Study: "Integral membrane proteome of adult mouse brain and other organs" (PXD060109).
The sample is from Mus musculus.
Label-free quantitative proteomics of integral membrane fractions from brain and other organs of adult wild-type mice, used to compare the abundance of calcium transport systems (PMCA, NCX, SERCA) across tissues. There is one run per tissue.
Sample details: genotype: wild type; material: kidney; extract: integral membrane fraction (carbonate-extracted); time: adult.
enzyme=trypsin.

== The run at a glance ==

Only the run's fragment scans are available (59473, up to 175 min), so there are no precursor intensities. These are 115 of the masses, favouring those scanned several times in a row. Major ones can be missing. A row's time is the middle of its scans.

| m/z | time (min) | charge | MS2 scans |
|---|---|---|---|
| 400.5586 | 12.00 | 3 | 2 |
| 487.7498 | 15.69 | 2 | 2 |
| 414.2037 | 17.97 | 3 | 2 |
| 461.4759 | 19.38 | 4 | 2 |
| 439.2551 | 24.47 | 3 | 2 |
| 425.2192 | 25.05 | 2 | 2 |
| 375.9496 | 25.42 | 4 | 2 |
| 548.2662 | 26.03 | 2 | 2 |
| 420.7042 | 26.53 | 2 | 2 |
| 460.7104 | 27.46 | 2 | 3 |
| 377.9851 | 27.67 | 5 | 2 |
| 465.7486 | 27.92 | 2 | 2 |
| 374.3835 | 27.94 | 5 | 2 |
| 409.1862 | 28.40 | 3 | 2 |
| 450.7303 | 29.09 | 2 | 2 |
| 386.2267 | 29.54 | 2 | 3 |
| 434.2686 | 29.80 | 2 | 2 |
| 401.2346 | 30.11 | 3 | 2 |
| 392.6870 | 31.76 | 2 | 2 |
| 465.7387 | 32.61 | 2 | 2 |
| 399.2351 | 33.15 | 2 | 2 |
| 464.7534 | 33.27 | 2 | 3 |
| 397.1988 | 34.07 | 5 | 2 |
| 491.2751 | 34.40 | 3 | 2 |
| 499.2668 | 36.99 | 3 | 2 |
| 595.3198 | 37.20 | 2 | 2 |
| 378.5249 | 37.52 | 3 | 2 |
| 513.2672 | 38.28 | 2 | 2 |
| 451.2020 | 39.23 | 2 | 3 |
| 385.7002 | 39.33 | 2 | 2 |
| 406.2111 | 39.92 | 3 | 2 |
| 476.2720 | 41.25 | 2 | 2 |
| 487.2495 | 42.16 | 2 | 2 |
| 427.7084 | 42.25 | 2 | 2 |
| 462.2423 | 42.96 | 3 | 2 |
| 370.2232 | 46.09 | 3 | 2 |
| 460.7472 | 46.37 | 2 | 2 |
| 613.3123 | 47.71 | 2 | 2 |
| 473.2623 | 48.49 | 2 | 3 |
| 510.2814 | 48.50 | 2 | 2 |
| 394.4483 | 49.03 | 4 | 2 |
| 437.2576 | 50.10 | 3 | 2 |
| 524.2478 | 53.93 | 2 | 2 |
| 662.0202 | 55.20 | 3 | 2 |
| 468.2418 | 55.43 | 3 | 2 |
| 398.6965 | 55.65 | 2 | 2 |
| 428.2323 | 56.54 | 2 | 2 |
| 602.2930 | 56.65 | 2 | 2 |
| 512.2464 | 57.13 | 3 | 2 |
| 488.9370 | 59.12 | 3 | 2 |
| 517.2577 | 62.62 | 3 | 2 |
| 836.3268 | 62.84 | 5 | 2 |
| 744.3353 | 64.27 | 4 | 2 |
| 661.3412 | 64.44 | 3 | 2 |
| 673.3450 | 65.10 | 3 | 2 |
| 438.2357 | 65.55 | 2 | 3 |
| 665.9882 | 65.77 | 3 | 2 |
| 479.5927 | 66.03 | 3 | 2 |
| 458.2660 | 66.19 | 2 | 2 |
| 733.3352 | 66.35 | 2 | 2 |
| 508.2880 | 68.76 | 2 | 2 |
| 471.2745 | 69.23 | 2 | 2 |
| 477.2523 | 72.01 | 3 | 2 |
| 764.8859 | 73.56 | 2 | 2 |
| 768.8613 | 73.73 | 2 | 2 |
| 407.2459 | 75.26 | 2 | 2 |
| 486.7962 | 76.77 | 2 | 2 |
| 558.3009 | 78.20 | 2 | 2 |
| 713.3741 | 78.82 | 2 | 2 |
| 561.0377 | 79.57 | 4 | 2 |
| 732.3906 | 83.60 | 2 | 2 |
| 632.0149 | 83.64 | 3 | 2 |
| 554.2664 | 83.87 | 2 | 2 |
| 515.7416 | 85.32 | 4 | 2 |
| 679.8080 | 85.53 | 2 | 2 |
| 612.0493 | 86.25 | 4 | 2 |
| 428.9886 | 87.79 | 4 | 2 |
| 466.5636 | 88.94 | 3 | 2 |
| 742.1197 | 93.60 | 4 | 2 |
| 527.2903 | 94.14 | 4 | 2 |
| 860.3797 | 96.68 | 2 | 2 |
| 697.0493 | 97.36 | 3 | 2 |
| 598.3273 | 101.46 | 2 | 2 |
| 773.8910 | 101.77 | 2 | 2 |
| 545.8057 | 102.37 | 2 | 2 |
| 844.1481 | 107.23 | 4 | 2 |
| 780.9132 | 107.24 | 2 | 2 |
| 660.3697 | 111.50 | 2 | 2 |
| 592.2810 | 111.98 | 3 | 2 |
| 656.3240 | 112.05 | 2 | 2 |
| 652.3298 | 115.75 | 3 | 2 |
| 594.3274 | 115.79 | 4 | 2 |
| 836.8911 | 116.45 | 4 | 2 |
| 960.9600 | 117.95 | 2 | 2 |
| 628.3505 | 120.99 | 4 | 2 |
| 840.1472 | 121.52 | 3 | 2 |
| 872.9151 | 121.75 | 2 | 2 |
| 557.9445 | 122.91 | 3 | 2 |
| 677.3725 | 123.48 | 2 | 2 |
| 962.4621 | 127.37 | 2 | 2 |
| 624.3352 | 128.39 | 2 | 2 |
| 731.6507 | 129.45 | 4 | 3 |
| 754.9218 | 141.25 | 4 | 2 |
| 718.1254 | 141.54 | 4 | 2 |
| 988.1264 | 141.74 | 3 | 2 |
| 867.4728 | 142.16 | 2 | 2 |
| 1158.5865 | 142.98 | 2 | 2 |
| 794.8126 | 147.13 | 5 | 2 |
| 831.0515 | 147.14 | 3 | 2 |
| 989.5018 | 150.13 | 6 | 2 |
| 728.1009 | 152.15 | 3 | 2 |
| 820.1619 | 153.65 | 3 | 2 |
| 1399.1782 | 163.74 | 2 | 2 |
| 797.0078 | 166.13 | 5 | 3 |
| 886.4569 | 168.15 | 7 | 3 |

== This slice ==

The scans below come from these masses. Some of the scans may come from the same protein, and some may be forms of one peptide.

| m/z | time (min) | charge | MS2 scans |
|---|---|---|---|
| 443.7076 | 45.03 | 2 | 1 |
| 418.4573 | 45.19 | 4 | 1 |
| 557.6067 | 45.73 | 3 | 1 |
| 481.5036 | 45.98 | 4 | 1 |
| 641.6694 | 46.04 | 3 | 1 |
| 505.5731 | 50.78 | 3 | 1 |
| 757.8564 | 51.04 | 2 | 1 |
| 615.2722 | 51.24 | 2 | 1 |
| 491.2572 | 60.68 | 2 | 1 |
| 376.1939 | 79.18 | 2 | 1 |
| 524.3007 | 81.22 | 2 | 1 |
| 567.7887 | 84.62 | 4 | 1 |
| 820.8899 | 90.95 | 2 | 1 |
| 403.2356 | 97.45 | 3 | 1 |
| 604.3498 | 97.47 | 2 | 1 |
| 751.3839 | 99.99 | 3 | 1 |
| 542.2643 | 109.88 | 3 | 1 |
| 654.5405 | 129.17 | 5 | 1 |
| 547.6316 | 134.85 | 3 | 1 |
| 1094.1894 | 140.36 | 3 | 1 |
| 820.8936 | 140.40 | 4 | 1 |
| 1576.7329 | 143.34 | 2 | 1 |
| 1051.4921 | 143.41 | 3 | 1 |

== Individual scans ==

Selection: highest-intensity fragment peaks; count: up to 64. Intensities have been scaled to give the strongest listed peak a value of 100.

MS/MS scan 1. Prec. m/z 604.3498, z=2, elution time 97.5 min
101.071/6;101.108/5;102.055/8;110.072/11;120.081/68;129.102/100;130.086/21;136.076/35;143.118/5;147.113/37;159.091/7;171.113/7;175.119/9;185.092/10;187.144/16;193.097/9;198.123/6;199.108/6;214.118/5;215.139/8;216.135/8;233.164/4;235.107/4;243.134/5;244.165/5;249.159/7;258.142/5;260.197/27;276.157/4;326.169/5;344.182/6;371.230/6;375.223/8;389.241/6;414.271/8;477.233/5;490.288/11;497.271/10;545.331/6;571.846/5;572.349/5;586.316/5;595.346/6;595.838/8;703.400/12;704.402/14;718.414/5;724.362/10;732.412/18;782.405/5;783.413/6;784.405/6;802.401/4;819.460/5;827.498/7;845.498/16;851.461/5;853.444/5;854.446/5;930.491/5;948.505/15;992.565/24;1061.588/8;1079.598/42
Interpreted peaks: {"101.108": "a1", "102.055": "imm(E)", "120.081": "imm(F)", "129.102": "y1-H2O", "130.086": "y1-NH3", "147.113": "y1", "187.144": "internal LT-CO", "198.123": "b2-H2O", "199.108": "b2-NH3", "215.139": "internal LT", "216.135": "b2", "235.107": "internal SF", "243.134": "internal LE", "260.197": "y2", "326.169": "internal ELT-H2O", "344.182": "internal ELT", "371.230": "y3-H2O", "389.241": "y3", "477.233": "internal SFLE", "490.288": "y4", "595.346": "precursor-H2O^2", "595.838": "precursor-NH3^2", "718.414": "b6", "732.412": "y6", "819.460": "b7", "845.498": "y7", "930.491": "b8-H2O", "948.505": "b8", "992.565": "y8", "1061.588": "b9", "1079.598": "y9"}
Candidate: KSFLELTELK
Confidence: confident, 99%
Alternatives: n/a
From: V-type proton ATPase 116 kDa subunit a 4 (Atp6v0a4, Q920R6)

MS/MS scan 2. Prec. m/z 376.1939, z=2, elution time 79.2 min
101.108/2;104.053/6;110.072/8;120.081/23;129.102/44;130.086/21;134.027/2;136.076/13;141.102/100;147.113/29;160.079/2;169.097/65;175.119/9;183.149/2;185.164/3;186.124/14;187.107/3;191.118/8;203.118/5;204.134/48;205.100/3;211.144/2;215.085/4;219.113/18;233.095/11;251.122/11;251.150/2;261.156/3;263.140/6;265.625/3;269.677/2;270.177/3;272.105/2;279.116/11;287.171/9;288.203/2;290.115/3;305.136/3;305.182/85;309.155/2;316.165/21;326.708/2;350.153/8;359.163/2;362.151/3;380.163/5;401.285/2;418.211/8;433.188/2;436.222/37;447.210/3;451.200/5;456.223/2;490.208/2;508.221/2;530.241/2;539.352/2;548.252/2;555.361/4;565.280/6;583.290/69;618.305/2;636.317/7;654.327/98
Interpreted peaks: {"101.108": "imm(K)", "104.053": "imm(M)", "120.081": "imm(F)", "129.102": "y1-H2O", "130.086": "y1-NH3", "141.102": "a2", "147.113": "y1", "169.097": "b2", "186.124": "y2-H2O", "187.107": "y2-NH3", "191.118": "internal AF-CO", "204.134": "y2", "205.100": "internal MT-CO", "215.085": "internal MT-H2O", "219.113": "internal AF", "233.095": "internal MT", "251.122": "internal FM-CO", "272.105": "internal MTG-H2O", "279.116": "internal FM", "287.171": "y3-H2O", "290.115": "internal MTG", "305.182": "y3", "316.165": "b3", "350.153": "internal AFM", "362.151": "internal FMT-H2O", "380.163": "internal FMT", "418.211": "y4-H2O", "436.222": "y4", "447.210": "b4", "451.200": "internal AFMT", "530.241": "b5-H2O", "548.252": "b5", "565.280": "y5-H2O", "583.290": "y5", "636.317": "y6-H2O", "654.327": "y6"}
Candidate: PAFMTGK
Confidence: confident, 99%
Alternatives: n/a
From: V-type proton ATPase 116 kDa subunit a 4 (Atp6v0a4, Q920R6)

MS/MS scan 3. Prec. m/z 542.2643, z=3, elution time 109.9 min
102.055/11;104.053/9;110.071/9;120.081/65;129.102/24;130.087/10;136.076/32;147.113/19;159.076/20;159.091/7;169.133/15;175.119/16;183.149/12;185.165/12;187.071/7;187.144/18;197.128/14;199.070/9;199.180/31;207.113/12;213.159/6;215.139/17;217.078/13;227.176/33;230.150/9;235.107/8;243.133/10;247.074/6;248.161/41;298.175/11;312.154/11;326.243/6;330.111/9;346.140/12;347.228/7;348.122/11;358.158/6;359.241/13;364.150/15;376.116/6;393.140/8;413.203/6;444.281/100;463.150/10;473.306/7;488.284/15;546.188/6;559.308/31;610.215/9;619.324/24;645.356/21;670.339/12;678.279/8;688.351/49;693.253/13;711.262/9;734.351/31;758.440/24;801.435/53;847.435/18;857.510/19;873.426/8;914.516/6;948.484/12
Interpreted peaks: {"102.055": "imm(E)", "104.053": "imm(M)", "120.081": "imm(F)", "129.102": "y1-H2O", "130.087": "y1-NH3", "147.113": "y1", "169.133": "internal PV-CO", "187.144": "internal TL-CO", "197.128": "internal PV", "207.113": "a2", "215.139": "internal TL", "230.150": "y2-H2O", "235.107": "b2", "243.133": "internal LE", "247.074": "internal MD", "248.161": "y2", "298.175": "internal PVT", "312.154": "internal DPV", "330.111": "internal SEM-H2O", "346.140": "b3-H2O", "347.228": "y3", "348.122": "internal SEM", "358.158": "internal LED", "364.150": "b3", "376.116": "internal EMD", "413.203": "internal DPVT", "444.281": "y4", "463.150": "internal SEMD", "559.308": "y5", "610.215": "b5", "670.339": "y6-H2O", "688.351": "y6", "693.253": "b6-H2O", "711.262": "b6", "801.435": "y7", "914.516": "y8"}
Candidate: FSEMDTLLEDPVTK
Confidence: confident, 99%
Alternatives: n/a
From: V-type proton ATPase 116 kDa subunit a 4 (Atp6v0a4, Q920R6)
Probable second peptide in the scan: LLVIGDLGVGK (2+), giving b2 227.176, b3 326.243, y5 473.306, y7 645.356, y8 758.440, y9 857.510

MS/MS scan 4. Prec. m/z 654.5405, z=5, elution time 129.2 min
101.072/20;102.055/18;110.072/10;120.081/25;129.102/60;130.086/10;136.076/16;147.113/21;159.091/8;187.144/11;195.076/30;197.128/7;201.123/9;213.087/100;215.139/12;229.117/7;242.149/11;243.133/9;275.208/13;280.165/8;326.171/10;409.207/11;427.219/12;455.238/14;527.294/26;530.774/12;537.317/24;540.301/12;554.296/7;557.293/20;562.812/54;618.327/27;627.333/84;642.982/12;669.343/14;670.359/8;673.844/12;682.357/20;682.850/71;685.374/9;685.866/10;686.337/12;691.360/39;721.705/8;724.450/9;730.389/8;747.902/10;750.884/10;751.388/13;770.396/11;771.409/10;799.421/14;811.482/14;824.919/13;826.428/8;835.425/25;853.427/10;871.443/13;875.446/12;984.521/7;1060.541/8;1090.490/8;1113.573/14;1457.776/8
Interpreted peaks: -
Candidate: unassigned

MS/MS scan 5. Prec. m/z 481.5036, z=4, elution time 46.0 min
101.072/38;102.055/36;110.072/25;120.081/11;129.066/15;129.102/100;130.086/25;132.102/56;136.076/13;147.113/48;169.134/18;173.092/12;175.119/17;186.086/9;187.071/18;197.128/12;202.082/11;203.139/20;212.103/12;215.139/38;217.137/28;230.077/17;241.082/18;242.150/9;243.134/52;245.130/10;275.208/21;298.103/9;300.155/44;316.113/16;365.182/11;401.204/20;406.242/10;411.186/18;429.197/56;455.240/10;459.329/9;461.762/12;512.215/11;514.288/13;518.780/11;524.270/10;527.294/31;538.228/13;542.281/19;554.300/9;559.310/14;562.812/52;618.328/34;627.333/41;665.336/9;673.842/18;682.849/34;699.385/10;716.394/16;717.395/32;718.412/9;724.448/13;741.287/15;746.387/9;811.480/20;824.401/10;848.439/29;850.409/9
Interpreted peaks: {"101.072": "imm(Q)", "102.055": "imm(E)", "110.072": "imm(H)", "129.102": "y1-H2O", "130.086": "y1-NH3", "147.113": "y1", "186.086": "internal AN", "187.071": "internal EG", "215.139": "a2", "242.150": "internal LQ", "243.134": "b2", "275.208": "y2", "298.103": "internal EGE-H2O", "300.155": "b3", "316.113": "internal EGE", "401.204": "a4", "406.242": "y7^2", "411.186": "b4-H2O", "429.197": "b4", "459.329": "y4", "461.762": "y8-NH3^2", "514.288": "a5", "518.780": "y9-NH3^2", "524.270": "b5-H2O", "527.294": "y9^2", "542.281": "b5", "554.300": "y10-NH3^2", "562.812": "y10^2", "618.328": "y11-H2O^2", "627.333": "y11^2", "682.849": "y12-NH3^2", "724.448": "y6", "811.480": "y7"}
Candidate: LEGELQEANQSHQALKK
Confidence: confident, 99%
Alternatives: n/a
From: V-type proton ATPase 116 kDa subunit a 4 (Atp6v0a4, Q920R6)

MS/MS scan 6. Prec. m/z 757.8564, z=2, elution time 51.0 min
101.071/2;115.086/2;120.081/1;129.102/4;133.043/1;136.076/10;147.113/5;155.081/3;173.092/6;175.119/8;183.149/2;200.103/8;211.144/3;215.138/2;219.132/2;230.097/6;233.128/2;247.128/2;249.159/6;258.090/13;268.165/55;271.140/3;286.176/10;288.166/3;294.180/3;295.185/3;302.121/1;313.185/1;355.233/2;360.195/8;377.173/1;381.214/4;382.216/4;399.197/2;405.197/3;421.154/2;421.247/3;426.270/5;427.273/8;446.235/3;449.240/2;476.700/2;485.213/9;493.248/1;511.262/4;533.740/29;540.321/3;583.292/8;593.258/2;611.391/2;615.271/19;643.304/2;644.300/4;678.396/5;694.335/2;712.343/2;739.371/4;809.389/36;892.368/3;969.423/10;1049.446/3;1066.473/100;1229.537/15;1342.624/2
Interpreted peaks: {"133.043": "imm(C(cam))", "136.076": "imm(Y)", "155.081": "b2-H2O", "173.092": "b2", "175.119": "y1", "215.138": "internal TI", "230.097": "internal PC[Carbamidomethyl]-CO", "258.090": "internal PC[Carbamidomethyl]", "268.165": "b3-H2O", "286.176": "b3", "405.197": "y7^2", "421.154": "internal YPC[Carbamidomethyl]", "421.247": "a4", "446.235": "y4", "449.240": "b4", "476.700": "y8-NH3^2", "485.213": "y8^2", "533.740": "y9^2", "583.292": "y5", "615.271": "y10^2", "712.343": "y6", "809.389": "y7", "969.423": "y8", "1049.446": "y9-NH3", "1066.473": "y9", "1229.537": "y10", "1342.624": "y11"}
Candidate: ATIYPC[Carbamidomethyl]PEHAAER
Confidence: confident, 99%
Alternatives: n/a
From: V-type proton ATPase 116 kDa subunit a 4 (Atp6v0a4, Q920R6)

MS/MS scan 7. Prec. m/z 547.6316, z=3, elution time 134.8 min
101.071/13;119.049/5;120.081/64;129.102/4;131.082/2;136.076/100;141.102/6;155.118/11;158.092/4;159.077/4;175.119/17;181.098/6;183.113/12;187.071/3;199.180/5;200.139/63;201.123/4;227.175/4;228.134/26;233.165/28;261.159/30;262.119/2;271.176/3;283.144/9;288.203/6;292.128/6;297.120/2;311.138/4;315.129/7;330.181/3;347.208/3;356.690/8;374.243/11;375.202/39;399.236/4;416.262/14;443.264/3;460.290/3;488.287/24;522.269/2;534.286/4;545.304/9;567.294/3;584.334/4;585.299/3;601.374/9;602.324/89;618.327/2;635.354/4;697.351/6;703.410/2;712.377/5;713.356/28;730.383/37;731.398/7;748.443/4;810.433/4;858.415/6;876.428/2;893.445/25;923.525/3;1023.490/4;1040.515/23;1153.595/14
Interpreted peaks: {"101.071": "imm(Q)", "120.081": "imm(F)", "136.076": "imm(Y)", "158.092": "y1-NH3", "159.077": "internal GE-CO", "175.119": "y1", "187.071": "internal GE", "199.180": "internal II-CO", "200.139": "a2", "227.175": "internal II", "228.134": "b2", "233.165": "internal IF-CO", "261.159": "internal IF", "271.176": "y2-NH3", "283.144": "internal FY-CO", "288.203": "y2", "292.128": "internal YQ", "297.120": "internal QGE-H2O", "311.138": "internal FY", "315.129": "internal QGE", "347.208": "a3", "356.690": "y6-H2O^2", "374.243": "internal IFI", "375.202": "b3", "399.236": "y3-NH3", "416.262": "y3", "460.290": "a4", "488.287": "b4", "545.304": "y4", "585.299": "y5-NH3", "601.374": "b5", "602.324": "y5", "712.377": "y6-H2O", "713.356": "y6-NH3", "730.383": "y6", "748.443": "b6", "876.428": "y7-NH3", "893.445": "y7", "1023.490": "y8-NH3", "1040.515": "y8", "1153.595": "y9"}
Candidate: NIFIIFYQGEQLR
Confidence: confident, 99%
Alternatives: n/a
From: V-type proton ATPase 116 kDa subunit a 4 (Atp6v0a4, Q920R6)

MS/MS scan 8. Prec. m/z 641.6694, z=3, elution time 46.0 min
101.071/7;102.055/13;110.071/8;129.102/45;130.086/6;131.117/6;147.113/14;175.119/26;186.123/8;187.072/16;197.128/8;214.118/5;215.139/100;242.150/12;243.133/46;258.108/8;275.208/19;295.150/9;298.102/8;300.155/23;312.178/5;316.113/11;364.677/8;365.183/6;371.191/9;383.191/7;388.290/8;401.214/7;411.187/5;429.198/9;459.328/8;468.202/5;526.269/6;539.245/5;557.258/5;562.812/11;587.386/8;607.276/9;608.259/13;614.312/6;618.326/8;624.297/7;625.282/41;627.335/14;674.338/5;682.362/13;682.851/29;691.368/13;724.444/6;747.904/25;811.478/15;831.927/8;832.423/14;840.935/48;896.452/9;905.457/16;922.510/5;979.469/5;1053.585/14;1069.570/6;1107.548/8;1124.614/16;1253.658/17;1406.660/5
Same neutral mass as scan 5, in a different charge state and at about the same time. Shared peaks include scan 5's b4, y1, y2, y4, y6, y7, y10^2 and y11^2.
Interpreted peaks: {"101.071": "imm(Q)", "102.055": "imm(E)", "110.071": "imm(H)", "129.102": "y1-H2O", "130.086": "y1-NH3", "147.113": "y1", "187.072": "internal EG", "215.139": "a2", "242.150": "internal LQ", "243.133": "b2", "258.108": "internal QE", "275.208": "y2", "298.102": "internal EGE-H2O", "300.155": "b3", "316.113": "internal EGE", "371.191": "internal ELQ", "388.290": "y3", "411.187": "b4-H2O", "429.198": "b4", "459.328": "y4", "562.812": "y10^2", "587.386": "y5", "618.326": "y11-H2O^2", "627.335": "y11^2", "682.362": "y12-H2O^2", "682.851": "y12-NH3^2", "691.368": "y12^2", "724.444": "y6", "747.904": "y13^2", "811.478": "y7", "831.927": "y15-H2O^2", "832.423": "y15-NH3^2", "840.935": "y15^2", "896.452": "y16-H2O^2", "905.457": "y16^2", "922.510": "y8-NH3", "1053.585": "y9", "1124.614": "y10", "1253.658": "y11"}
Candidate: LEGELQEANQSHQALKK
Confidence: confident, 99%
Alternatives: n/a
From: V-type proton ATPase 116 kDa subunit a 4 (Atp6v0a4, Q920R6)

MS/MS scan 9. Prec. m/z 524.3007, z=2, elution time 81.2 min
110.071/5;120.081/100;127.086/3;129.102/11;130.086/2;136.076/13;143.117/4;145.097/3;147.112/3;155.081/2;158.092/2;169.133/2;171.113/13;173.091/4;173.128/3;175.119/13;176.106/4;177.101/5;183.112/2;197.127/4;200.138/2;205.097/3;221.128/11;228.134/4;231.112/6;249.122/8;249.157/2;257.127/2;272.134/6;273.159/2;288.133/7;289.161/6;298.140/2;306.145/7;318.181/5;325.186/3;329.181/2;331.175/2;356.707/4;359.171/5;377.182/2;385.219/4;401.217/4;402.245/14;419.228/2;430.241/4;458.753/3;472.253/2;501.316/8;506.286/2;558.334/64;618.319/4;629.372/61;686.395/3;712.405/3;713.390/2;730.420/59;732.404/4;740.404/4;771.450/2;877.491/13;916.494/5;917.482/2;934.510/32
Interpreted peaks: {"120.081": "imm(F)", "143.117": "a2", "145.097": "internal TA-CO", "155.081": "internal TA-H2O", "158.092": "y1-NH3", "171.113": "b2", "173.091": "internal TA", "175.119": "y1", "177.101": "internal GF-CO", "200.138": "internal IN-CO", "205.097": "internal GF", "221.128": "internal FT-CO", "228.134": "internal IN", "231.112": "internal FT-H2O", "249.122": "internal FT", "272.134": "y2-NH3", "288.133": "internal GFT-H2O", "289.161": "y2", "306.145": "internal GFT", "318.181": "b3", "329.181": "internal TAGV", "356.707": "y7-H2O^2", "377.182": "internal GFTA", "385.219": "y3-NH3", "401.217": "b4-H2O", "402.245": "y3", "419.228": "b4", "430.241": "y8-H2O^2", "458.753": "y9-H2O^2", "472.253": "b5-H2O", "501.316": "y4", "558.334": "y5", "629.372": "y6", "712.405": "y7-H2O", "713.390": "y7-NH3", "730.420": "y7", "877.491": "y8", "916.494": "y9-H2O", "917.482": "y9-NH3", "934.510": "y9"}
Candidate: LGFTAGVINR
Confidence: confident, 99%
Alternatives: n/a
From: V-type proton ATPase 116 kDa subunit a 4 (Atp6v0a4, Q920R6)

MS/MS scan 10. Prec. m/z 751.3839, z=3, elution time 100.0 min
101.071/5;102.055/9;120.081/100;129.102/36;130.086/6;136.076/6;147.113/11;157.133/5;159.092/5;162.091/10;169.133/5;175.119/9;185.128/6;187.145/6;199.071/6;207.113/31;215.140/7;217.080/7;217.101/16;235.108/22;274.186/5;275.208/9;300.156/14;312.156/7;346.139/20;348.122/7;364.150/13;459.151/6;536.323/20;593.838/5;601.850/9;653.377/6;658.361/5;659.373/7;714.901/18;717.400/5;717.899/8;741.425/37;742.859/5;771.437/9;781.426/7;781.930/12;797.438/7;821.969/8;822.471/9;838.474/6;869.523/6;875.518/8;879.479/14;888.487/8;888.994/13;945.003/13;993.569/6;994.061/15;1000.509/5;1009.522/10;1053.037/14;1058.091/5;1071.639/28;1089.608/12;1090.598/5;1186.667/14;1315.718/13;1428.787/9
Relative to scan 3, the neutral mass is about 627.36 Da heavier. The peaks in common include scan 3's b2, b3 and y1. Shifted by that mass: that scan's y2 to 875.518 (y7 here), y4 to 1071.639 (y9 here), y5 to 1186.667 (y10 here), y6 to 1315.718 (y11 here), y7 to 1428.787 (y12 here).
Interpreted peaks: {"102.055": "imm(E)", "120.081": "imm(F)", "129.102": "y1-H2O", "130.086": "y1-NH3", "147.113": "y1", "187.145": "internal TL-CO", "199.071": "internal SE-H2O", "207.113": "a2", "215.140": "internal TL", "217.080": "internal SE", "235.108": "b2", "275.208": "y2", "312.156": "internal DPV", "346.139": "b3-H2O", "348.122": "internal SEM", "364.150": "b3", "536.323": "y9^2", "593.838": "y10^2", "658.361": "y11^2", "714.901": "y12^2", "771.437": "y13^2", "821.969": "y14^2", "822.471": "y14^2 M+1", "875.518": "y7", "879.479": "y15^2", "945.003": "y16^2", "1000.509": "y17-H2O^2", "1009.522": "y17^2", "1053.037": "y18^2", "1071.639": "y9", "1186.667": "y10", "1315.718": "y11", "1428.787": "y12"}
Candidate: FSEMDTLLEDPVTKEEIKK
Confidence: confident, 99%
Alternatives: n/a
From: V-type proton ATPase 116 kDa subunit a 4 (Atp6v0a4, Q920R6)

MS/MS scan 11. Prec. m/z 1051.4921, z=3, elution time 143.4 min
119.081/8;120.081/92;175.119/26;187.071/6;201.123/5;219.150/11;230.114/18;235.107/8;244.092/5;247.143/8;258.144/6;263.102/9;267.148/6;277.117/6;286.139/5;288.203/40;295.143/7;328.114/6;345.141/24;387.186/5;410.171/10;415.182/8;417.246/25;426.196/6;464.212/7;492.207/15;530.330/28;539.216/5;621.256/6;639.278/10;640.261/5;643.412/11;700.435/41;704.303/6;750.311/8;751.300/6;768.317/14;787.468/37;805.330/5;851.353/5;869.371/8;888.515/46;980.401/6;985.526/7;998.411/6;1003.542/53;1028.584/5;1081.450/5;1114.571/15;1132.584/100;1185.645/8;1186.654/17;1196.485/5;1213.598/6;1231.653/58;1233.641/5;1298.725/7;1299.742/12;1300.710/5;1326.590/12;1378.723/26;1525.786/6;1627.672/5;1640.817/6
Interpreted peaks: {"120.081": "imm(F)", "175.119": "y1", "187.071": "internal GE", "219.150": "internal FV-CO", "230.114": "b2", "235.107": "internal DF-CO", "244.092": "internal QD", "247.143": "internal FV", "258.144": "internal SGL", "263.102": "internal DF", "267.148": "internal FF-CO", "277.117": "internal FE", "288.203": "y2", "295.143": "internal FF", "328.114": "b3-NH3", "345.141": "b3", "410.171": "internal DFF", "415.182": "internal LGED", "417.246": "y3", "464.212": "a4", "492.207": "b4", "530.330": "y4", "539.216": "internal DFFE", "639.278": "b5", "643.412": "y5", "700.435": "y6", "750.311": "b6-H2O", "751.300": "b6-NH3", "768.317": "b6", "787.468": "y7", "851.353": "b7-H2O", "869.371": "b7", "888.515": "y8", "980.401": "b8-H2O", "985.526": "y9-H2O", "998.411": "b8", "1003.542": "y9", "1081.450": "b9-H2O", "1114.571": "y10-H2O", "1132.584": "y10", "1196.485": "b10-NH3", "1231.653": "y11", "1326.590": "b11", "1378.723": "y12", "1525.786": "y13", "1627.672": "b14", "1640.817": "y14"}
Candidate: TQDFFETETNLGEDFFVEDTSGLLELR
Confidence: confident, 99%
Alternatives: n/a
From: V-type proton ATPase 116 kDa subunit a 4 (Atp6v0a4, Q920R6)

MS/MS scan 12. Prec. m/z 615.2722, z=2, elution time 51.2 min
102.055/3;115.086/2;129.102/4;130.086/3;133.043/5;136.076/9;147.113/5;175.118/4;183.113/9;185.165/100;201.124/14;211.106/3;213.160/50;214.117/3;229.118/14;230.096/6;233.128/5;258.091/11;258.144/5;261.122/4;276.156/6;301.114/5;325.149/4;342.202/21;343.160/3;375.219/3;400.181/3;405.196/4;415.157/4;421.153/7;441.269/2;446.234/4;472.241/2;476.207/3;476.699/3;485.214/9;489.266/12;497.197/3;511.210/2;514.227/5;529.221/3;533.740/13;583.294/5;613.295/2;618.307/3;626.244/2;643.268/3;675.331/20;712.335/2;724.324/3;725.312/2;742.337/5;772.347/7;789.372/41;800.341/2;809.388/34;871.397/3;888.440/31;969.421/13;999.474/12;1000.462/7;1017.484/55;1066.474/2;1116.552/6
Compared with scan 6, the neutral mass is about 285.17 Da lighter. Shared peaks include scan 6's y5, y6, y7, y7^2, y8, y8^2, y9 and y9^2.
Interpreted peaks: {"102.055": "imm(E)", "133.043": "imm(C(cam))", "136.076": "imm(Y)", "175.118": "y1", "233.128": "a2", "261.122": "b2", "405.196": "y7^2", "421.153": "b3", "446.234": "y4", "476.207": "y8-H2O^2", "476.699": "y8-NH3^2", "485.214": "y8^2", "533.740": "y9^2", "583.294": "y5", "712.335": "y6", "809.388": "y7", "969.421": "y8", "1066.474": "y9"}
Candidate: YPC[Carbamidomethyl]PEHAAER
Confidence: confident, 99%
Alternatives: n/a
From: V-type proton ATPase 116 kDa subunit a 4 (Atp6v0a4, Q920R6)

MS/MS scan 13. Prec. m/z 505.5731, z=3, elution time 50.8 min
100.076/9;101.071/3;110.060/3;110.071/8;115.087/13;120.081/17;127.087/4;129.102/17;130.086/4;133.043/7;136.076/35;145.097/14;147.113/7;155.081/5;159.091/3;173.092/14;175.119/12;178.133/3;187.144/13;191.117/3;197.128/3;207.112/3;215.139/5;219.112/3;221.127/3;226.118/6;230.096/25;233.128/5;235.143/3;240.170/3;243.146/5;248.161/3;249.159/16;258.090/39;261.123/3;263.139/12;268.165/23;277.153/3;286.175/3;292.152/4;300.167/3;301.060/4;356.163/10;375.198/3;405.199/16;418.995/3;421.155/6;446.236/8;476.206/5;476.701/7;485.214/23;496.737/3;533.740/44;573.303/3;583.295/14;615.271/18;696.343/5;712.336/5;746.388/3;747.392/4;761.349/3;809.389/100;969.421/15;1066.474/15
Same neutral mass as scan 6, in a different charge state and at about the same time. Recurring here: scan 6's y6, y7, y7^2, y8, y8^2, y9, y9^2 and y10^2.
Interpreted peaks: {"110.071": "imm(H)", "133.043": "imm(C(cam))", "136.076": "imm(Y)", "145.097": "a2", "155.081": "b2-H2O", "173.092": "b2", "175.119": "y1", "187.144": "internal TI-CO", "197.128": "internal TI-H2O", "215.139": "internal TI", "230.096": "internal PC[Carbamidomethyl]-CO", "233.128": "internal YP-CO", "249.159": "internal IY-CO", "258.090": "internal PC[Carbamidomethyl]", "261.123": "internal YP", "268.165": "b3-H2O", "277.153": "internal IY", "286.175": "b3", "292.152": "y5^2", "375.198": "y3", "405.199": "y7^2", "421.155": "internal YPC[Carbamidomethyl]", "446.236": "y4", "476.206": "y8-H2O^2", "476.701": "y8-NH3^2", "485.214": "y8^2", "533.740": "y9^2", "583.295": "y5", "615.271": "y10^2", "712.336": "y6", "809.389": "y7", "969.421": "y8", "1066.474": "y9"}
Candidate: ATIYPC[Carbamidomethyl]PEHAAER
Confidence: confident, 99%
Alternatives: n/a
From: V-type proton ATPase 116 kDa subunit a 4 (Atp6v0a4, Q920R6)

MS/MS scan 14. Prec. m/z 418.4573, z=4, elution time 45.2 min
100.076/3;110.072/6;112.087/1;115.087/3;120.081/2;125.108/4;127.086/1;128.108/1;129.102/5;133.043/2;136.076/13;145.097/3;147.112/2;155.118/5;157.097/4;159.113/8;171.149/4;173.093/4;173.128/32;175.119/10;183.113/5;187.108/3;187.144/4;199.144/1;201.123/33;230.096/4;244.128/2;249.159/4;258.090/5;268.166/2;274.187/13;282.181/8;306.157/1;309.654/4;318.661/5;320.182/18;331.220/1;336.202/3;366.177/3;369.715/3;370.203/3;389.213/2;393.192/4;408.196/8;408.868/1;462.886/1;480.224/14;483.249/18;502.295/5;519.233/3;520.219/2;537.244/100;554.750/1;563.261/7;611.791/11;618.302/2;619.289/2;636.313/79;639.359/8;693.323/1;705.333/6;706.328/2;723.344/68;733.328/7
Against scan 6, the neutral mass is about 156.10 Da heavier. Shared peaks include scan 6's b2 and y1. Shifted by that mass, divided by the ion's charge: that scan's y7^2 to 483.249 (y8^2 here), y8^2 to 563.261 (y9^2 here), y9^2 to 611.791 (y10^2 here), y10^2 to 693.323 (y11^2 here).
Interpreted peaks: {"110.072": "imm(H)", "112.087": "imm(R-NH3)", "133.043": "imm(C(cam))", "136.076": "imm(Y)", "145.097": "a2", "173.093": "b2", "175.119": "y1", "268.166": "b3-H2O", "331.220": "y2", "370.203": "y6^2", "408.196": "y10^3", "483.249": "y8^2", "554.750": "y9-NH3^2", "563.261": "y9^2", "611.791": "y10^2", "693.323": "y11^2", "706.328": "b6"}
Candidate: ATIYPC[Carbamidomethyl]PEHAAERR
Confidence: confident, 99%
Alternatives: n/a
From: V-type proton ATPase 116 kDa subunit a 4 (Atp6v0a4, Q920R6)
Probable second peptide in the scan: LSVGSSMR (2+), giving b2 201.123, y2 306.157, y3 393.192, y4 480.224, y5 537.244, y6 636.313, y7 723.344

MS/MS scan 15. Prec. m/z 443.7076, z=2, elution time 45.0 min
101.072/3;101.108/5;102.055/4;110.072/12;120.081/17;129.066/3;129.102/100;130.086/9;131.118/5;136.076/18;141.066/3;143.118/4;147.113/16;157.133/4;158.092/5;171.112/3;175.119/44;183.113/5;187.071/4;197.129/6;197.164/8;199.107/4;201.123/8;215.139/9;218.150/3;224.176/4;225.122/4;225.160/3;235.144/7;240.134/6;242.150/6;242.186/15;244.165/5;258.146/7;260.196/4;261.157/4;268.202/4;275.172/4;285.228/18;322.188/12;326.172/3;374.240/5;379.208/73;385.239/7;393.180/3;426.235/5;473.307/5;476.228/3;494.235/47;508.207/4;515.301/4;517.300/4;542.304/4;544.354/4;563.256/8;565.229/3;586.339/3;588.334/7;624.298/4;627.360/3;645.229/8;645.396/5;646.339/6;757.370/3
Interpreted peaks: {"101.108": "a1", "120.081": "imm(F)", "158.092": "y1-NH3", "175.119": "y1", "224.176": "b2-H2O", "225.160": "b2-NH3", "242.186": "b2", "322.188": "y2", "379.208": "y3", "393.180": "b3", "476.228": "y4-H2O", "494.235": "y4", "508.207": "b4", "565.229": "b5", "645.229": "y5"}
Candidate: KIC[Trioxidation]DGFR
Confidence: probable, 90%
Alternatives: n/a
From: V-type proton ATPase 116 kDa subunit a 4 (Atp6v0a4, Q920R6)

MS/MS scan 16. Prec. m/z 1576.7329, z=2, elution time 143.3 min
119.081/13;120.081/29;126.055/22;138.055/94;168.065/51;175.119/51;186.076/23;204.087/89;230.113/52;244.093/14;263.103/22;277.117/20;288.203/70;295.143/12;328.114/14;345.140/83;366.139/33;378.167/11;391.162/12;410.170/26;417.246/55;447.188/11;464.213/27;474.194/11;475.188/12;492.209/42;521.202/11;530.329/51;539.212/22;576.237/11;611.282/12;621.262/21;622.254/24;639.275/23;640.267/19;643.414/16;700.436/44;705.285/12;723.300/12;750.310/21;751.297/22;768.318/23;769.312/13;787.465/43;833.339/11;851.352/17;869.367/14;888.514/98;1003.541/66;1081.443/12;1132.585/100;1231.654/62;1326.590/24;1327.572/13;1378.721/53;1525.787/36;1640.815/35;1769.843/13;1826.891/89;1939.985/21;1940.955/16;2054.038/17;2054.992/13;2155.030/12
Same neutral mass as scan 11, at another charge and at about the same time. The peaks in common include that scan's y7, y8, y9, y10, y11, y12, y13 and y14.
Interpreted peaks: {"120.081": "imm(F)", "175.119": "y1", "230.113": "b2", "244.093": "internal QD", "263.103": "internal DF", "277.117": "internal FE", "288.203": "y2", "295.143": "internal FF", "328.114": "b3-NH3", "345.140": "b3", "378.167": "internal FET", "391.162": "internal QDF", "410.170": "internal DFF", "417.246": "y3", "464.213": "a4", "474.194": "b4-H2O", "492.209": "b4", "530.329": "y4", "539.212": "internal DFFE", "611.282": "a5", "621.262": "b5-H2O", "622.254": "b5-NH3", "639.275": "b5", "643.414": "y5", "700.436": "y6", "750.310": "b6-H2O", "751.297": "b6-NH3", "768.318": "b6", "787.465": "y7", "851.352": "b7-H2O", "869.367": "b7", "888.514": "y8", "1003.541": "y9", "1081.443": "b9-H2O", "1132.585": "y10", "1231.654": "y11", "1326.590": "b11", "1378.721": "y12", "1525.787": "y13", "1640.815": "y14", "1769.843": "y15", "1826.891": "y16"}
Candidate: TQDFFETETNLGEDFFVEDTSGLLELR
Confidence: confident, 99%
Alternatives: n/a
From: V-type proton ATPase 116 kDa subunit a 4 (Atp6v0a4, Q920R6)

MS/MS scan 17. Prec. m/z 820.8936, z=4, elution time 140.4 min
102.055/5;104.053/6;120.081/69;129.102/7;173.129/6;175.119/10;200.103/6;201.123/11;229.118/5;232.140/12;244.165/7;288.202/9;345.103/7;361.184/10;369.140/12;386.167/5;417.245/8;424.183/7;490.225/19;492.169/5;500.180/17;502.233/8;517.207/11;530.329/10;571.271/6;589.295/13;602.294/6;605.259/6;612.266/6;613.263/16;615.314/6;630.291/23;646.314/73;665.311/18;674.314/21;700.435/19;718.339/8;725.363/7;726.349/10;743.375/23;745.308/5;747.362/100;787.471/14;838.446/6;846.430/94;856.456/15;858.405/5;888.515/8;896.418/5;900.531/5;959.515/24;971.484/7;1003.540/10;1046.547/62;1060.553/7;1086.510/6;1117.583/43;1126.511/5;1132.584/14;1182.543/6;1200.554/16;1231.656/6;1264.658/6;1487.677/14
Against scan 11, this peptide measures about 128.09 Da heavier. The peaks in common include scan 11's y3, y4, y6, y7, y8, y9, y10 and y11. Moved by the same mass: that scan's b6 to 896.418 (b7 here), b8 to 1126.511 (b9 here).
Interpreted peaks: {"102.055": "imm(E)", "120.081": "imm(F)", "175.119": "y1", "288.202": "y2", "417.245": "y3", "424.183": "internal FFE", "490.225": "b8-H2O^2", "530.329": "y4", "602.294": "b5-H2O", "700.435": "y6", "787.471": "y7", "888.515": "y8", "896.418": "b7", "1003.540": "y9", "1126.511": "b9", "1132.584": "y10", "1231.656": "y11"}
Candidate: KTQDFFETETNLGEDFFVEDTSGLLELR
Confidence: probable, 90%
Alternatives: n/a
From: V-type proton ATPase 116 kDa subunit a 4 (Atp6v0a4, Q920R6)

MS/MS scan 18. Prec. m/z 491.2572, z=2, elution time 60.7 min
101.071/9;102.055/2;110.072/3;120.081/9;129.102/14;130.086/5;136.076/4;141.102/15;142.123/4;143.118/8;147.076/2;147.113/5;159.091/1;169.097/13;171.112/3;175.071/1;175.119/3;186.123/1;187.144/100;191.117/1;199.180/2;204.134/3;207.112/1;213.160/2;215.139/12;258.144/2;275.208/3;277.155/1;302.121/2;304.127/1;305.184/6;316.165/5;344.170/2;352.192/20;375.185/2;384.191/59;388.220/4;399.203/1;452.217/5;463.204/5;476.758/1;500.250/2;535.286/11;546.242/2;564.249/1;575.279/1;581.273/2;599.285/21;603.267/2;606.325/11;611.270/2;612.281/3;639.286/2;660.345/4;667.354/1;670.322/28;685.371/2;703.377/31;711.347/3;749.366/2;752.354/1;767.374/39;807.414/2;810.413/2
Against scan 2, the neutral mass is about 230.13 Da heavier. Shared peaks include scan 2's y1, y2 and y3.
Interpreted peaks: {"120.081": "imm(F)", "129.102": "y1-H2O", "130.086": "y1-NH3", "141.102": "internal PA-CO", "147.113": "y1", "169.097": "internal PA", "186.123": "y2-H2O", "187.144": "a2", "204.134": "y2", "215.139": "b2", "305.184": "y3", "316.165": "internal PAF", "352.192": "y7-CH4SO^2", "375.185": "y7-H2O^2", "384.191": "y7^2", "388.220": "y4-CH4SO", "452.217": "y4", "463.204": "internal PAFM[Oxidation]", "535.286": "y5-CH4SO", "564.249": "internal PAFM[Oxidation]T", "581.273": "y5-H2O", "599.285": "y5", "606.325": "y6-CH4SO", "670.322": "y6", "703.377": "y7-CH4SO", "749.366": "y7-H2O", "767.374": "y7"}
Candidate: TIPAFM[Oxidation]TGK
Confidence: confident, 99%
Alternatives: n/a
From: V-type proton ATPase 116 kDa subunit a 4 (Atp6v0a4, Q920R6)

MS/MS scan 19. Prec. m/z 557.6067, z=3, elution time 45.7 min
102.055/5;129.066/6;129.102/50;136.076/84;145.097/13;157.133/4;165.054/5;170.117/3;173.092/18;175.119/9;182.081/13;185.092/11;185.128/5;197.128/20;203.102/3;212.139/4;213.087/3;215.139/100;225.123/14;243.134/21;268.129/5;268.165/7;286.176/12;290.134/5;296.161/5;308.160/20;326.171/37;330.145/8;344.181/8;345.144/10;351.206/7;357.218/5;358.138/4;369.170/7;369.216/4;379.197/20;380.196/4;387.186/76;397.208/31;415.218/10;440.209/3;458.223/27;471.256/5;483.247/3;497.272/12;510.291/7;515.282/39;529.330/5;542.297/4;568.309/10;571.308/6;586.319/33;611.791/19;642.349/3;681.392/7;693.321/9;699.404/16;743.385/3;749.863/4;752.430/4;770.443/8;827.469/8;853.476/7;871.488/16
The same neutral mass as scan 14, in a different charge state. Shared peaks include scan 14's b2, y1, y8^2, y10^2 and y11^2.
Interpreted peaks: {"102.055": "imm(E)", "136.076": "imm(Y)", "145.097": "a2", "173.092": "b2", "175.119": "y1", "268.165": "b3-H2O", "286.176": "b3", "483.247": "y8^2", "611.791": "y10^2", "693.321": "y11^2", "749.863": "y12^2"}
Candidate: ATIYPC[Carbamidomethyl]PEHAAERR
Confidence: probable, 90%
Alternatives: n/a
From: V-type proton ATPase 116 kDa subunit a 4 (Atp6v0a4, Q920R6)

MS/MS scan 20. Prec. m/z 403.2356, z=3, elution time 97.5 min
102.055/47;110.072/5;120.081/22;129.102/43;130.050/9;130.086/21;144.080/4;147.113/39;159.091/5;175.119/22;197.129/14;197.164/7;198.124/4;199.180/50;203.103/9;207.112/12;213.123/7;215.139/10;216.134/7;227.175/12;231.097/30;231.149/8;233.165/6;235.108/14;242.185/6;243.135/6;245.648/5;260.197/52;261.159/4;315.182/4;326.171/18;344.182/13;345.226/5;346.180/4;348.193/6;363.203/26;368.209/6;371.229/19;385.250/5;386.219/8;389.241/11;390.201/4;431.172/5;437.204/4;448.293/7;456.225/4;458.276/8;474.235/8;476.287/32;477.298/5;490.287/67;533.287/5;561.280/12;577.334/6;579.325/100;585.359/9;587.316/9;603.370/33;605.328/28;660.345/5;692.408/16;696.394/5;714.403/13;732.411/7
Same neutral mass as scan 1, at another charge and at about the same time. Shared peaks include scan 1's b2, y1, y2, y3, y4 and y6.
Interpreted peaks: {"102.055": "imm(E)", "120.081": "imm(F)", "129.102": "y1-H2O", "130.086": "y1-NH3", "147.113": "y1", "197.129": "internal LT-H2O", "198.124": "b2-H2O", "203.103": "internal TE-CO", "207.112": "internal SF-CO", "215.139": "internal LT", "216.134": "b2", "231.097": "internal TE", "233.165": "internal FL-CO", "235.108": "internal SF", "242.185": "y2-H2O", "243.135": "internal LE", "245.648": "y4^2", "260.197": "y2", "261.159": "internal FL", "326.171": "internal ELT-H2O", "344.182": "internal ELT", "346.180": "b3-NH3", "348.193": "internal SFL", "363.203": "b3", "371.229": "y3-H2O", "389.241": "y3", "390.201": "internal FLE", "448.293": "a4", "458.276": "b4-H2O", "476.287": "b4", "490.287": "y4", "577.334": "a5", "585.359": "y5-H2O", "587.316": "b5-H2O", "603.370": "y5", "605.328": "b5", "714.403": "y6-H2O", "732.411": "y6"}
Candidate: KSFLELTELK
Confidence: confident, 99%
Alternatives: n/a
From: V-type proton ATPase 116 kDa subunit a 4 (Atp6v0a4, Q920R6)

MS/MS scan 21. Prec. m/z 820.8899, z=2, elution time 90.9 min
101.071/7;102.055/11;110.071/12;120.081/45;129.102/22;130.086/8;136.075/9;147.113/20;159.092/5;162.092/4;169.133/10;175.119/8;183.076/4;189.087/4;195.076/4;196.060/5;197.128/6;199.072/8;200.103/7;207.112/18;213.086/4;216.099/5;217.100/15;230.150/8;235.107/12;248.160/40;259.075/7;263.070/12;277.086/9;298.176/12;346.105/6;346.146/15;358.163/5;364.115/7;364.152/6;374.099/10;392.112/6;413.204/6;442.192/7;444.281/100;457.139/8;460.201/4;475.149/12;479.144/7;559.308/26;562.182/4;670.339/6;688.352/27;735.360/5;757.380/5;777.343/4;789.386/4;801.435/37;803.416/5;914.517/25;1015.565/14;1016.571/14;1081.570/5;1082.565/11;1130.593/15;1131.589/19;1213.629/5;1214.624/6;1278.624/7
Relative to scan 3, this peptide measures about 15.99 Da heavier. Shared peaks include that scan's b3, y1, y2, y4, y5, y6, y7 and y8.
Interpreted peaks: {"102.055": "imm(E)", "120.081": "imm(F)", "129.102": "y1-H2O", "130.086": "y1-NH3", "147.113": "y1", "169.133": "internal PV-CO", "197.128": "internal PV", "207.112": "a2", "213.086": "internal DP", "217.100": "b2-H2O", "230.150": "y2-H2O", "235.107": "b2", "248.160": "y2", "259.075": "internal EM[Oxidation]-H2O", "263.070": "internal M[Oxidation]D", "277.086": "internal EM[Oxidation]", "298.176": "internal PVT", "346.105": "internal SEM[Oxidation]-H2O", "358.163": "internal LED", "364.115": "internal SEM[Oxidation]", "364.152": "b3", "374.099": "internal EM[Oxidation]D-H2O", "392.112": "internal EM[Oxidation]D", "413.204": "internal DPVT", "444.281": "y4", "479.144": "internal SEM[Oxidation]D", "559.308": "y5", "670.339": "y6-H2O", "688.352": "y6", "801.435": "y7", "914.517": "y8", "1015.565": "y9", "1016.571": "y9 M+1", "1130.593": "y10", "1131.589": "y10 M+1", "1213.629": "y11-CH4SO", "1214.624": "y11-CH4SO M+1"}
Candidate: FSEM[Oxidation]DTLLEDPVTK
Confidence: confident, 99%
Alternatives: n/a
From: V-type proton ATPase 116 kDa subunit a 4 (Atp6v0a4, Q920R6)

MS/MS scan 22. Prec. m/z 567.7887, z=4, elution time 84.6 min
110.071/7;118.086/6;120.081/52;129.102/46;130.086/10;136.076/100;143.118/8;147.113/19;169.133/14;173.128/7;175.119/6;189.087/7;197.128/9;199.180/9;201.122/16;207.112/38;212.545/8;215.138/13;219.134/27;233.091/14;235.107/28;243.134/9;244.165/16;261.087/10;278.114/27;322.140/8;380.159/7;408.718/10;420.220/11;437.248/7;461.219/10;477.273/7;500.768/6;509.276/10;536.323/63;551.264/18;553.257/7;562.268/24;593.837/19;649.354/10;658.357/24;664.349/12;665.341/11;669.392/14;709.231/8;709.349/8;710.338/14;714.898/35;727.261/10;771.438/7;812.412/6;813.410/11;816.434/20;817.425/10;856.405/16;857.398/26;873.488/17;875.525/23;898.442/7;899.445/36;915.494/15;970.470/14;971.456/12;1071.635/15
Compared with scan 10, this peptide measures about 16.00 Da heavier. The peaks in common include scan 10's y1, y7, y9, y9^2, y10^2, y11^2, y12^2 and y13^2.
Interpreted peaks: {"120.081": "imm(F)", "129.102": "y1-H2O", "130.086": "y1-NH3", "147.113": "y1", "207.112": "a2", "235.107": "b2", "536.323": "y9^2", "593.837": "y10^2", "649.354": "y11-H2O^2", "658.357": "y11^2", "714.898": "y12^2", "727.261": "b6", "771.438": "y13^2", "875.525": "y7", "1071.635": "y9"}
Candidate: FSEM[Oxidation]DTLLEDPVTKEEIKK
Confidence: probable, 90%
Alternatives: n/a
From: V-type proton ATPase 116 kDa subunit a 4 (Atp6v0a4, Q920R6)

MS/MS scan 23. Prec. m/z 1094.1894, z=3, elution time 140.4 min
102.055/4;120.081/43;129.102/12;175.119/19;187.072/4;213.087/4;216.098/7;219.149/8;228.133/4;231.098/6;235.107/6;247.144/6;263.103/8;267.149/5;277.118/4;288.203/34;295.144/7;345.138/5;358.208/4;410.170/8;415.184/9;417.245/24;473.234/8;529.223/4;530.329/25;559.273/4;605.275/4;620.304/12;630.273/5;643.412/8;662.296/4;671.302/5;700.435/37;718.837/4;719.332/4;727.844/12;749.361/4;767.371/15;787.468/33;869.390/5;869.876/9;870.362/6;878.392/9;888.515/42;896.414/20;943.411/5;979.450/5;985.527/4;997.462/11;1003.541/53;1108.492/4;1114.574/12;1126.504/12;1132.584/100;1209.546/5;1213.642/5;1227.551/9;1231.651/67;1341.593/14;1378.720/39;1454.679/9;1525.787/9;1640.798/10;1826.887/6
The same neutral mass as scan 17, in a different charge state and at about the same time. Shared peaks include scan 17's y3, y4, y6, y7, y8, y9, y10 and y11.
Interpreted peaks: {"102.055": "imm(E)", "120.081": "imm(F)", "175.119": "y1", "187.072": "internal GE", "213.087": "internal ET-H2O", "216.098": "internal TN", "219.149": "internal FV-CO", "228.133": "internal NL", "231.098": "internal ET", "235.107": "internal DF-CO", "247.144": "internal FV", "263.103": "internal DF", "267.149": "internal FF-CO", "277.118": "internal FE", "288.203": "y2", "295.144": "internal FF", "345.138": "internal TQD", "358.208": "b3", "410.170": "internal DFF", "415.184": "internal LGED", "417.245": "y3", "473.234": "b4", "530.329": "y4", "605.275": "b10-H2O^2", "620.304": "b5", "643.412": "y5", "662.296": "b11-H2O^2", "671.302": "b11^2", "700.435": "y6", "718.837": "b12-H2O^2", "719.332": "b12-NH3^2", "727.844": "b12^2", "749.361": "b6-H2O", "767.371": "b6", "787.468": "y7", "869.390": "b15-H2O^2", "869.876": "b15-NH3^2", "878.392": "b15^2", "888.515": "y8", "896.414": "b7", "943.411": "b16-NH3^2", "979.450": "b8-H2O", "985.527": "y9-H2O", "997.462": "b8", "1003.541": "y9", "1108.492": "b9-H2O", "1114.574": "y10-H2O", "1126.504": "b9", "1132.584": "y10", "1209.546": "b10-H2O", "1213.642": "y11-H2O", "1227.551": "b10", "1231.651": "y11", "1341.593": "b11", "1378.720": "y12", "1454.679": "b12", "1525.787": "y13", "1826.887": "y16"}
Candidate: KTQDFFETETNLGEDFFVEDTSGLLELR
Confidence: confident, 99%
Alternatives: n/a
From: V-type proton ATPase 116 kDa subunit a 4 (Atp6v0a4, Q920R6)

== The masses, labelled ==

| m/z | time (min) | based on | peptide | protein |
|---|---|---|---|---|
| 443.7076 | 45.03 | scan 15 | KIC[Trioxidation]DGFR | Atp6v0a4 |
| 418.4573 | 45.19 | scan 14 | ATIYPC[Carbamidomethyl]PEHAAERR | Atp6v0a4 |
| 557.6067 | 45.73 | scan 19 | ATIYPC[Carbamidomethyl]PEHAAERR | Atp6v0a4 |
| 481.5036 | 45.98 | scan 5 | LEGELQEANQSHQALKK | Atp6v0a4 |
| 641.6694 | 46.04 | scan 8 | LEGELQEANQSHQALKK | Atp6v0a4 |
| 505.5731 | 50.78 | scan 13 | ATIYPC[Carbamidomethyl]PEHAAER | Atp6v0a4 |
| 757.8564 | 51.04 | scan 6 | ATIYPC[Carbamidomethyl]PEHAAER | Atp6v0a4 |
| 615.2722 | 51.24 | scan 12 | YPC[Carbamidomethyl]PEHAAER | Atp6v0a4 |
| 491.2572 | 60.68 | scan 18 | TIPAFM[Oxidation]TGK | Atp6v0a4 |
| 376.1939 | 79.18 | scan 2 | PAFMTGK | Atp6v0a4 |
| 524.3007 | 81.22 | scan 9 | LGFTAGVINR | Atp6v0a4 |
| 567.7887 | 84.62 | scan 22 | FSEM[Oxidation]DTLLEDPVTKEEIKK | Atp6v0a4 |
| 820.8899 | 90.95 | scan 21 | FSEM[Oxidation]DTLLEDPVTK | Atp6v0a4 |
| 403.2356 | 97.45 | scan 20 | KSFLELTELK | Atp6v0a4 |
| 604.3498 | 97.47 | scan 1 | KSFLELTELK | Atp6v0a4 |
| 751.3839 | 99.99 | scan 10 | FSEMDTLLEDPVTKEEIKK | Atp6v0a4 |
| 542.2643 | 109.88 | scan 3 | FSEMDTLLEDPVTK | Atp6v0a4 |
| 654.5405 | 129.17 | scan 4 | unknown | - |
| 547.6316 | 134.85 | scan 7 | NIFIIFYQGEQLR | Atp6v0a4 |
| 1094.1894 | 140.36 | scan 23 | KTQDFFETETNLGEDFFVEDTSGLLELR | Atp6v0a4 |
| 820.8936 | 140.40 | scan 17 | KTQDFFETETNLGEDFFVEDTSGLLELR | Atp6v0a4 |
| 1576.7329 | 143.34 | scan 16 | TQDFFETETNLGEDFFVEDTSGLLELR | Atp6v0a4 |
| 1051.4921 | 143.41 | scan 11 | TQDFFETETNLGEDFFVEDTSGLLELR | Atp6v0a4 |

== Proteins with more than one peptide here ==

- Scans 1, 2, 3, 5, 6, 7, 8, 9, 10, 11, 12, 13, 14, 15, 16, 17, 18, 19, 20, 21, 22 and 23: 14 peptides of V-type proton ATPase 116 kDa subunit a 4 (Atp6v0a4, Q920R6). These scans cover residues 103-128, 133-179, 201-232 and 237-257 of its 833 residues.